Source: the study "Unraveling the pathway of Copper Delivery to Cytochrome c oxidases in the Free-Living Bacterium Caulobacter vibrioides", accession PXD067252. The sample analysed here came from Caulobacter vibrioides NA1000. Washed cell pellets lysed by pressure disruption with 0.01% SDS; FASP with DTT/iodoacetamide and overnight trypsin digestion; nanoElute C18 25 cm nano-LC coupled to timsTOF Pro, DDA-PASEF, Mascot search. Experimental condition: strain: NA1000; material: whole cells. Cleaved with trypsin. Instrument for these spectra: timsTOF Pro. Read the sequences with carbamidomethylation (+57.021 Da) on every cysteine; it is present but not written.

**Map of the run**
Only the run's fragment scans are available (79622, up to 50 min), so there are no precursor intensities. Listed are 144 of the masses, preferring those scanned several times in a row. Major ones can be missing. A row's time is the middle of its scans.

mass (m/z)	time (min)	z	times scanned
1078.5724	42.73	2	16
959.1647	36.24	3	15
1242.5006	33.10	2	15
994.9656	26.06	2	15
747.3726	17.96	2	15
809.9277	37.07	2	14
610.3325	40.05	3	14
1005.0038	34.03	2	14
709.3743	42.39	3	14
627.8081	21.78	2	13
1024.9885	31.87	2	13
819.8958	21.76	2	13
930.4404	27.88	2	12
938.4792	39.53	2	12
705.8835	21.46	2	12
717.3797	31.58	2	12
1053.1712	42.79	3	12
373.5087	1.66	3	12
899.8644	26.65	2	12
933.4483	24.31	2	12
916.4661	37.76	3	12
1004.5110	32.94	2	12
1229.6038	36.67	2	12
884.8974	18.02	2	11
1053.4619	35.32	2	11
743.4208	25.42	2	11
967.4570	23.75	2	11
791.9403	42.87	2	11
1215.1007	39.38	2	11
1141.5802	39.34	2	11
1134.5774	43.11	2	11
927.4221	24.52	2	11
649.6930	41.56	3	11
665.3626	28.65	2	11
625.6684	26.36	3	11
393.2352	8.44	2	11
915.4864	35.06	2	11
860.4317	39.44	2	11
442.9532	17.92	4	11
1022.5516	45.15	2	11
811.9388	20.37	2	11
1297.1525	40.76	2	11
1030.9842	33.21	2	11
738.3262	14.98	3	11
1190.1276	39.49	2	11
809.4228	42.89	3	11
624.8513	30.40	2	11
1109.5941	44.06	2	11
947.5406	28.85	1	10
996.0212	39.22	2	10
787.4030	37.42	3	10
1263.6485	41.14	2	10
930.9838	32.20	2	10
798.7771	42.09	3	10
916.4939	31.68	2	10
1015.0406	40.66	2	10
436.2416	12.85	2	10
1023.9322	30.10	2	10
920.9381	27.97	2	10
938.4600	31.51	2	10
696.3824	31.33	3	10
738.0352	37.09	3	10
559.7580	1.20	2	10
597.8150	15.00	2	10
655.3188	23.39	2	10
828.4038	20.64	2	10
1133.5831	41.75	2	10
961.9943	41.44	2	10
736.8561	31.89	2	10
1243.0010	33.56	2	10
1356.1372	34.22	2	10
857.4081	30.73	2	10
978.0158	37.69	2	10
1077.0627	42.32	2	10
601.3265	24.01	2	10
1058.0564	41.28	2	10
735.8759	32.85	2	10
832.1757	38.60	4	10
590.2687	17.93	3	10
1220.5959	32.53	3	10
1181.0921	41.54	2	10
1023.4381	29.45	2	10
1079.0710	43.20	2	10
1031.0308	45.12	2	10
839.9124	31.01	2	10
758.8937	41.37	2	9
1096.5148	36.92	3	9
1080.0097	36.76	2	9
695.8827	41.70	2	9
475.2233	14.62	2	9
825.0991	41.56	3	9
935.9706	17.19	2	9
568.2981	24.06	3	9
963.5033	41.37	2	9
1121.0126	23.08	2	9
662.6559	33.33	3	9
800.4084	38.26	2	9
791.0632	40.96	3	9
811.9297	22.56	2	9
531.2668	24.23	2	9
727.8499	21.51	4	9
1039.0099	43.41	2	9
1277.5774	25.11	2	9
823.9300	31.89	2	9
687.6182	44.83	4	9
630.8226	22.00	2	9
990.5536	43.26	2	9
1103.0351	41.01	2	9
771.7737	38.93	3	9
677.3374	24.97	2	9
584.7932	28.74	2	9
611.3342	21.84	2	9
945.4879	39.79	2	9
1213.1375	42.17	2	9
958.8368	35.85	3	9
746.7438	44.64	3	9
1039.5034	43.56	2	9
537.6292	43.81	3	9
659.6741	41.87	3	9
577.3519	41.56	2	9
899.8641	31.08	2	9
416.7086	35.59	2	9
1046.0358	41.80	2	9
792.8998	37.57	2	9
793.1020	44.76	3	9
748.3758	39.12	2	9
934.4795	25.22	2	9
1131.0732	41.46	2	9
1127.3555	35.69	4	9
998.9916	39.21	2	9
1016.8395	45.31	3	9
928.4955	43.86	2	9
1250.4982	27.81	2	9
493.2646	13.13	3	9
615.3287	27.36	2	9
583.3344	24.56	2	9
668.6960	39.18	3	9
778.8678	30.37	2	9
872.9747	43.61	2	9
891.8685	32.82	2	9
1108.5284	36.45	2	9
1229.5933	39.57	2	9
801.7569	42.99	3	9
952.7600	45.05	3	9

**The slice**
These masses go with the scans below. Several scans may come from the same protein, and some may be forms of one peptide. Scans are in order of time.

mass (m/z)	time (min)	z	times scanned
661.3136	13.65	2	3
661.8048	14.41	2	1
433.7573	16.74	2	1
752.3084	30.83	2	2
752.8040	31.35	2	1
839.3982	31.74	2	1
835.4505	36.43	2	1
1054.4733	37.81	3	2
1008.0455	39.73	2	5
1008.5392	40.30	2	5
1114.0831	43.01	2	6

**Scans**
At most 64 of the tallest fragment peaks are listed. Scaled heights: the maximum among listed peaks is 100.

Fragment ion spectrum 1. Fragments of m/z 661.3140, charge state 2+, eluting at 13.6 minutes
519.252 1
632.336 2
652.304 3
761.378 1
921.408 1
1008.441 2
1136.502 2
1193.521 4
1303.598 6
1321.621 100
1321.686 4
Peptide call: KGGASCEIENTR (fairly confident)
Protein: Uncharacterized protein (CCNA_00398, A0A0H3C6R0)
What each peak is: 1321.621 [p], 1193.521 [y11], 652.304 [p-H2O++], 1008.441 [y8], 632.336 [y5], 1136.502 [y10], 519.252 [y4], 921.408 [y7], 761.378 [y6]

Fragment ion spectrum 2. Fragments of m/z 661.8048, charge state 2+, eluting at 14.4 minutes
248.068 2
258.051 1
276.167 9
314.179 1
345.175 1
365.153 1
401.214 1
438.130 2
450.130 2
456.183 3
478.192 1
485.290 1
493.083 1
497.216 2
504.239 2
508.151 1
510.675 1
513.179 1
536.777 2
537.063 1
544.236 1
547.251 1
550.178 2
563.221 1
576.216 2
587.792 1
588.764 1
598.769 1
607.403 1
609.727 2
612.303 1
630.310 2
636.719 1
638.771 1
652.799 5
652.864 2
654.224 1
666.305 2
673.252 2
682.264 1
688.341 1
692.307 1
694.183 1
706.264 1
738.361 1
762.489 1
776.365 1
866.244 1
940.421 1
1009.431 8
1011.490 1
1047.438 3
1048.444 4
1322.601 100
Peptide call: KGGASCEIEN[Deamidated]TR (doubtful)
Protein: Uncharacterized protein (CCNA_00398, A0A0H3C6R0), if the peptide is right
What each peak is: 1322.601 [p], 276.167 [y2], 1009.431 [y8], 652.799 [p-H2O++], 1048.444 [b10 isotope], 1047.438 [b10], 673.252 [b7-NH3], 314.179 [b4], 401.214 [b5]

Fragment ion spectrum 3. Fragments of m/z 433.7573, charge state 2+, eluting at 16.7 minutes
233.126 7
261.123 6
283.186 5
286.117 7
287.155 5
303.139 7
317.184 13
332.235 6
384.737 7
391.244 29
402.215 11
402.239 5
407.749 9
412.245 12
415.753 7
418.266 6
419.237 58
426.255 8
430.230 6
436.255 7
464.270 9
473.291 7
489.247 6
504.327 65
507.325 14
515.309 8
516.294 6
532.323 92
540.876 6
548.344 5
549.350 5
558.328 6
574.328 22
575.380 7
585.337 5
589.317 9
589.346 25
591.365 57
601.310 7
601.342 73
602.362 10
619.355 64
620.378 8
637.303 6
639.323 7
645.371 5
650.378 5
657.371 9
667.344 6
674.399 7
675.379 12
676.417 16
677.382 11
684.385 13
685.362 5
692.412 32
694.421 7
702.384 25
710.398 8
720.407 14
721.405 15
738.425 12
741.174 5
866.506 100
Peptide call: RYVLSTK (confident)
Protein: Uncharacterized protein (CCNA_00398, A0A0H3C6R0)
What each peak is: 866.506 [p], 532.323 [b4], 601.342 [b5-H2O], 504.327 [a4], 619.355 [b5], 419.237 [b3], 692.412 [a6], 391.244 [a3], 702.384 [b6-H2O], 720.407 [b6], 317.184 [y3-H2O], 402.215 [b3-NH3], 710.398 [y6], 303.139 [b2-NH3]

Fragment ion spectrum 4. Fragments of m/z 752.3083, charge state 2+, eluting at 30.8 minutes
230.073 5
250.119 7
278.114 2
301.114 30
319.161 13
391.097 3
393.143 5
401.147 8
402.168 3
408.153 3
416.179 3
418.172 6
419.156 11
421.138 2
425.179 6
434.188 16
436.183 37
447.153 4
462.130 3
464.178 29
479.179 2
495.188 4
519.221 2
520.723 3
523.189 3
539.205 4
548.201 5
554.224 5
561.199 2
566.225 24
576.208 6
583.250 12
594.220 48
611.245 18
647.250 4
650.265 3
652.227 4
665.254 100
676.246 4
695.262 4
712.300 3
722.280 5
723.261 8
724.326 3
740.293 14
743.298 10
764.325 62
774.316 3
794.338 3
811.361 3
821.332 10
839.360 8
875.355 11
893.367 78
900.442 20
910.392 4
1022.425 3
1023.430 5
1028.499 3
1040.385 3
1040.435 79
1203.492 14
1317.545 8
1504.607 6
Peptide call: ADNYFEVACDDGK (confident)
Protein: Uncharacterized protein (CCNA_00398, A0A0H3C6R0)
What each peak is: 665.254 [y6], 1040.435 [y9], 893.367 [y8], 764.325 [y7], 594.220 [y5], 436.183 [a4], 301.114 [b3], 464.178 [b4], 611.245 [b5], 434.188 [y4], 1203.492 [y10], 740.293 [b6], 319.161 [y3], 583.250 [a5], 875.355 [y8-H2O], 743.298 [p-H2O++], 839.360 [b7], 1317.545 [y11], 723.261 [b6-NH3], 250.119 [int NY-CO], 425.179 [int NYF], 576.208 [y5-H2O], 554.224 [int NYFE], 722.280 [b6-H2O], 393.143 [int DNY], 647.250 [y6-H2O], 910.392 [b8], 447.153 [b4-NH3], 462.130 [int ACDD], 811.361 [a7], 520.723 [y9++], 416.179 [y4-H2O], 1022.425 [y9-H2O], 650.265 [y11-H2O++], 278.114 [int NY]

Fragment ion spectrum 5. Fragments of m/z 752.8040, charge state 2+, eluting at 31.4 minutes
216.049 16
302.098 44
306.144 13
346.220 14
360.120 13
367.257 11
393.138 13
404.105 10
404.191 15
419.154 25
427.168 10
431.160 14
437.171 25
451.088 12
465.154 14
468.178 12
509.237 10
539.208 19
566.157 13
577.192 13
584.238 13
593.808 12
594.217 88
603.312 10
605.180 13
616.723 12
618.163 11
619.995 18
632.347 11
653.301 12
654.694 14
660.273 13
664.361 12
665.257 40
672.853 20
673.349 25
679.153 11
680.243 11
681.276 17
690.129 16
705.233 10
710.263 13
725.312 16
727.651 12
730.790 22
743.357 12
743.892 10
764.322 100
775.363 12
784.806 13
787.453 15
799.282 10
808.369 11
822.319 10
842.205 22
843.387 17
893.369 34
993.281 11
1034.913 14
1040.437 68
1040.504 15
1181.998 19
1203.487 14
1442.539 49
Compared with scan 4, this peptide measures about 0.99 Da heavier. Recurring here: that scan's y5, y6, y7, y8, y9 and y10. Moved by the same mass: scan 4's b3 to 302.098.
Peptide call: ADN[Deamidated]YFEVACDDGK (fairly confident)
Protein: Uncharacterized protein (CCNA_00398, A0A0H3C6R0)
What each peak is: 764.322 [y7], 594.217 [y5], 1040.437 [y9], 302.098 [b3], 665.257 [y6], 893.369 [y8], 465.154 [b4], 1203.487 [y10], 577.192 [y5-NH3], 822.319 [b7-H2O]

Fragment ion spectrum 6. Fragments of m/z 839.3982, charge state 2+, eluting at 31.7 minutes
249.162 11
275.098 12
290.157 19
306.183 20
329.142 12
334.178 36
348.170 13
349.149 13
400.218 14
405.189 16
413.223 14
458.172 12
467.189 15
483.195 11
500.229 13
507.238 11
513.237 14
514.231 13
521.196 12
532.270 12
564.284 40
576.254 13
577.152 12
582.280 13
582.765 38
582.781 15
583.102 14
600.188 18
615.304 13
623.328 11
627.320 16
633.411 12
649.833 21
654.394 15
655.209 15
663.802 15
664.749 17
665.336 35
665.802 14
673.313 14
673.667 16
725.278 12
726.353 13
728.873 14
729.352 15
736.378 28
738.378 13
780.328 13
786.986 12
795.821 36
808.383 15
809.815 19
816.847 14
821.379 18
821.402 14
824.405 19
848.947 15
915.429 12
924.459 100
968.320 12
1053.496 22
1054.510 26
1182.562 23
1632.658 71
Peptide call: GYIYQQ[Deamidated]TSATGAFNR (confident)
Protein: Uncharacterized protein (CCNA_00398, A0A0H3C6R0)
What each peak is: 924.459 [y9], 564.284 [y5], 582.765 [y11-NH3++], 334.178 [b3], 665.336 [y6], 736.378 [y7], 1053.496 [y10], 306.183 [a3], 582.781 [y11-H2O++ isotope], 663.802 [y12-H2O++], 729.352 [y13++], 582.280 [y11-H2O++]

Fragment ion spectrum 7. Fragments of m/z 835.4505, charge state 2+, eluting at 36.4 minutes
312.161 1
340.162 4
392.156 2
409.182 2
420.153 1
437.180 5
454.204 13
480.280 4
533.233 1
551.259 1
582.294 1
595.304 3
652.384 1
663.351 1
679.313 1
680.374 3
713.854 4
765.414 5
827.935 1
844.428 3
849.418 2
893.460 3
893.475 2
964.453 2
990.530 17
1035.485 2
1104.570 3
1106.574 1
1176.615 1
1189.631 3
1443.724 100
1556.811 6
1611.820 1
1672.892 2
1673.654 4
Peptide call: ILPGNANPGAGLDAYVK (confident)
Protein: Uncharacterized protein (CCNA_00398, A0A0H3C6R0)
What each peak is: 1443.724 [y15], 990.530 [y10], 454.204 [int PGNAN], 1556.811 [y16], 765.414 [y7], 480.280 [y4], 340.162 [int PGNA], 713.854 [y15-NH3++], 1104.570 [y11], 680.374 [b7], 595.304 [y5], 893.475 [y9], 663.351 [b7-NH3], 652.384 [a7], 551.259 [int PGNANP]

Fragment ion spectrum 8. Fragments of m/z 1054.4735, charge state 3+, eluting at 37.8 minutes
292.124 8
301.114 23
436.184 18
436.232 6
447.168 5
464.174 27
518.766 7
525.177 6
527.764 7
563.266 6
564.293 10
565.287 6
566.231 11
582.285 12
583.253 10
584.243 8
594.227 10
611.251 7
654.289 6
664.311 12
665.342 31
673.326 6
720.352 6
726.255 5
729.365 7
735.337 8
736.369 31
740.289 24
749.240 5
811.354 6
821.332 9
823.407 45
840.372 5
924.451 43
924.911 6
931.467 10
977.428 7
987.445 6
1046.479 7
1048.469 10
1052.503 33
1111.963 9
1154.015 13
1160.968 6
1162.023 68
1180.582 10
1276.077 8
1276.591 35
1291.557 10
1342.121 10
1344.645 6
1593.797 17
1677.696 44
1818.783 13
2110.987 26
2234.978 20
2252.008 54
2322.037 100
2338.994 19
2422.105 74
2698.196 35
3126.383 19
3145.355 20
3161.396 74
Compared with scan 4, the neutral mass is about 1657.80 Da heavier. Shared peaks include scan 4's b3, b4, b5 and b6. Moved by the same mass: that scan's y5 to 2252.008 (y20 here), y7 to 2422.105 (y22 here), y9 to 2698.196 (y24 here).
Peptide call: ADNYFEVACDDGKGYIYQQTSATGAFNR (confident)
Protein: Uncharacterized protein (CCNA_00398, A0A0H3C6R0)
What each peak is: 3161.396 [p], 2422.105 [y22], 1162.023 [y21++], 2252.008 [y20], 823.407 [y8], 924.451 [y9], 2698.196 [y24], 1052.503 [y10], 736.369 [y7], 665.342 [y6], 464.174 [b4], 740.289 [b6], 301.114 [b3], 2234.978 [y20-NH3], 2338.994 [b20], 436.184 [a4], 1818.783 [b16], 582.285 [y11-NH3++], 594.227 [b5-NH3], 564.293 [y5], 583.253 [a5], 931.467 [y17++], 1048.469 [p-H2O+++], 1180.582 [y11], 821.332 [b7-H2O], 1276.077 [y23++], 1046.479 [y19++], 611.251 [b5], 436.232 [y3], 720.352 [y13-NH3++]

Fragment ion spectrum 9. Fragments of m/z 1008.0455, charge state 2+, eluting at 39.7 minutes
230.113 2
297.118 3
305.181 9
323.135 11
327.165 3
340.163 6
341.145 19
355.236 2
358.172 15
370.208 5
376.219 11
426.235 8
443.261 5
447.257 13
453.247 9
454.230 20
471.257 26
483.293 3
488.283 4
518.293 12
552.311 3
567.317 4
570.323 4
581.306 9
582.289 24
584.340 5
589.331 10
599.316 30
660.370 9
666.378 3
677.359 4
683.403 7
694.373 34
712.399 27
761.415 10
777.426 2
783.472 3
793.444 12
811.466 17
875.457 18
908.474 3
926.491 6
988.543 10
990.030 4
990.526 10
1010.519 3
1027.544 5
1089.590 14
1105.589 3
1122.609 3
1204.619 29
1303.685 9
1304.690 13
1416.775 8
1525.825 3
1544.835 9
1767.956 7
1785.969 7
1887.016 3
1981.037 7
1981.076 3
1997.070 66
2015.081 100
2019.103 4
Peptide call: QTQLQIVDTLNTAAAAAGTK (confident)
Protein: Uncharacterized protein (CCNA_00398, A0A0H3C6R0)
What each peak is: 2015.081 [p], 599.316 [b5], 1204.619 [y13], 712.399 [b6], 471.257 [b4], 582.289 [b5-NH3], 454.230 [b4-NH3], 341.145 [b3-NH3], 875.457 [y10], 811.466 [b7], 358.172 [b3], 1089.590 [y12], 1304.690 [y14 isotope], 447.257 [y5], 518.293 [y6], 376.219 [y4], 589.331 [y7], 761.415 [y9], 988.543 [y11], 305.181 [y3], 1303.685 [y14], 660.370 [y8], 453.247 [b4-H2O], 1544.835 [y16], 581.306 [b5-H2O], 1416.775 [y15], 1785.969 [y18], 926.491 [b8], 340.163 [b3-H2O], 370.208 [int QLQ], 1027.544 [b9], 443.261 [a4], 1887.016 [y19], 1010.519 [b9-NH3], 483.293 [int QLQI], 783.472 [a7], 1122.609 [b10-H2O], 230.113 [b2], 355.236 [int LQI]

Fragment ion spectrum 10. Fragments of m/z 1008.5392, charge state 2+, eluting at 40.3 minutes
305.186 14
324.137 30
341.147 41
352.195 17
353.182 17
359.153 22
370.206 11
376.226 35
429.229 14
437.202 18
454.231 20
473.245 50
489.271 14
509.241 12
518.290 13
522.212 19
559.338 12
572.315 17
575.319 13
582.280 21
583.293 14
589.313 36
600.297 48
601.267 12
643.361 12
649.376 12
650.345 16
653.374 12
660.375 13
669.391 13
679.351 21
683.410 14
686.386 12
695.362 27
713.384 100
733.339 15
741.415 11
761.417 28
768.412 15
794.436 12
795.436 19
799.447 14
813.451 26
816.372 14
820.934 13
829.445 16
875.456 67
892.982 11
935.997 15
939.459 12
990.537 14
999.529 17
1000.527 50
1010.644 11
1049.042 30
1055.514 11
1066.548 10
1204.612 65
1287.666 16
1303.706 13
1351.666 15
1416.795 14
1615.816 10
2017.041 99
Against scan 9, this peptide measures about 0.99 Da heavier. Shared peaks include that scan's y4, y6, y8, y9, y10, y13, y14 and y15. Moved by the same mass: that scan's b3 to 359.153, b5 to 600.297, b6 to 713.384.
Peptide call: Q[Deamidated]TQLQIVDTLNTAAAAAGTK (leaning) / QTQ[Deamidated]LQIVDTLNTAAAAAGTK (doubtful)
Protein: Uncharacterized protein (CCNA_00398, A0A0H3C6R0)
What each peak is, taking the likeliest candidate: 713.384 [b6], 875.456 [y10], 1204.612 [y13], 600.297 [b5], 341.147 [b3-H2O], 376.226 [y4], 761.417 [y9], 695.362 [b6-H2O], 359.153 [b3], 582.280 [b5-H2O], 454.231 [b4-H2O], 795.436 [b7-NH3], 999.529 [p-H2O++], 572.315 [y7-NH3], 829.445 [y17++], 429.229 [y10-H2O++], 305.186 [y3], 1416.795 [y15], 660.375 [y8], 518.290 [y6], 820.934 [y17-NH3++], 1303.706 [y14], 794.436 [b7-H2O], 370.206 [int QLQ]

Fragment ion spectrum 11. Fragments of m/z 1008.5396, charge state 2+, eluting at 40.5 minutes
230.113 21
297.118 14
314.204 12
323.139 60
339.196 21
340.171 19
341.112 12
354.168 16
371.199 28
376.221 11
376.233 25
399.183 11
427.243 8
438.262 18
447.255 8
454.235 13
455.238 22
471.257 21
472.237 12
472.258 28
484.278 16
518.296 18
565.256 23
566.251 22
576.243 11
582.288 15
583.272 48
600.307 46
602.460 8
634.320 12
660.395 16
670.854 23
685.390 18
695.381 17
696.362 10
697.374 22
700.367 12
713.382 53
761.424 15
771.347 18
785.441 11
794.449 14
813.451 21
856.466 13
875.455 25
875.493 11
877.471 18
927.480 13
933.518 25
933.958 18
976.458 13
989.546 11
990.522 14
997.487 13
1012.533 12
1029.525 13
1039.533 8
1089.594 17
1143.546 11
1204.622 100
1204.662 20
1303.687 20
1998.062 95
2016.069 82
Compared with scan 9, the neutral mass is about 0.99 Da heavier. Recurring here: that scan's y4, y5, y6, y9, y10, y12, y13 and y14. Moved by the same mass: scan 9's b5 to 600.307, b6 to 713.382, b8 to 927.480.
Peptide call: QTQLQ[Deamidated]IVDTLNTAAAAAGTK (tentative) / QTQ[Deamidated]LQIVDTLNTAAAAAGTK (tentative)
Protein: Uncharacterized protein (CCNA_00398, A0A0H3C6R0)
What each peak is, taking the likeliest candidate: 1204.622 [y13], 2016.069 [p], 713.382 [b6], 583.272 [b5-NH3], 600.307 [b5], 875.455 [y10], 230.113 [b2], 471.257 [b4], 1303.687 [y14], 685.390 [a6], 518.296 [y6], 695.381 [b6-H2O], 1089.594 [y12], 484.278 [int QLQ[Deamidated]I], 582.288 [b5-H2O], 761.424 [y9], 794.449 [b7-H2O], 454.235 [b4-NH3], 927.480 [b8], 700.367 [y15-NH3++], 376.221 [y4], 696.362 [b6-NH3], 447.255 [y5]

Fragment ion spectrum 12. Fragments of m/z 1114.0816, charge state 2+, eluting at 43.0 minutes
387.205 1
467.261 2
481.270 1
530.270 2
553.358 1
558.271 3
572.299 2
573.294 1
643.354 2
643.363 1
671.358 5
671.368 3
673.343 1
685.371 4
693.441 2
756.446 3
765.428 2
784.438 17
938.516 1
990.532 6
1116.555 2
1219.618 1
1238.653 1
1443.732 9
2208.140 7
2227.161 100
Relative to scan 7, this peptide measures about 557.26 Da heavier. The peaks in common include that scan's y7, y10 and y15.
Peptide call: VGGLACILPGNANPGAGLDAYVK (fairly confident)
Protein: Uncharacterized protein (CCNA_00398, A0A0H3C6R0)
What each peak is: 2227.161 [p], 784.438 [b8], 1443.732 [y15], 990.532 [y10], 671.358 [b7], 558.271 [b6], 756.446 [a8], 765.428 [y7], 938.516 [b10], 643.363 [a7], 1219.618 [b13-H2O], 387.205 [int CIL]

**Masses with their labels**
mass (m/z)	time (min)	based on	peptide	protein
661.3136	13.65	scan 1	KGGASCEIENTR	Uncharacterized protein (A0A0H3C6R0)
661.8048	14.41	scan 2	KGGASCEIEN[Deamidated]TR (only a guess)	Uncharacterized protein (A0A0H3C6R0), if the peptide is right
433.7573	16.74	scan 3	RYVLSTK	Uncharacterized protein (A0A0H3C6R0)
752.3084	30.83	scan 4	ADNYFEVACDDGK	Uncharacterized protein (A0A0H3C6R0)
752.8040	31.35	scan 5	ADN[Deamidated]YFEVACDDGK	Uncharacterized protein (A0A0H3C6R0)
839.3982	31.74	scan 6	GYIYQQ[Deamidated]TSATGAFNR	Uncharacterized protein (A0A0H3C6R0)
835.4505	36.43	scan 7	ILPGNANPGAGLDAYVK	Uncharacterized protein (A0A0H3C6R0)
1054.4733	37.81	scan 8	ADNYFEVACDDGKGYIYQQTSATGAFNR	Uncharacterized protein (A0A0H3C6R0)
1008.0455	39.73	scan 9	QTQLQIVDTLNTAAAAAGTK	Uncharacterized protein (A0A0H3C6R0)
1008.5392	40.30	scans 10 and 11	Q[Deamidated]TQLQIVDTLNTAAAAAGTK (site uncertain)	Uncharacterized protein (A0A0H3C6R0)
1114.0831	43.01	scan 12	VGGLACILPGNANPGAGLDAYVK	Uncharacterized protein (A0A0H3C6R0)

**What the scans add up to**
- Scans 1, 3, 4, 5, 6, 7, 8, 9, 10, 11 and 12: 8 peptides of Uncharacterized protein (CCNA_00398, A0A0H3C6R0). These scans cover residues 117-151, 208-227 and 234-268 of its 452 residues. Scan 2 may belong here too.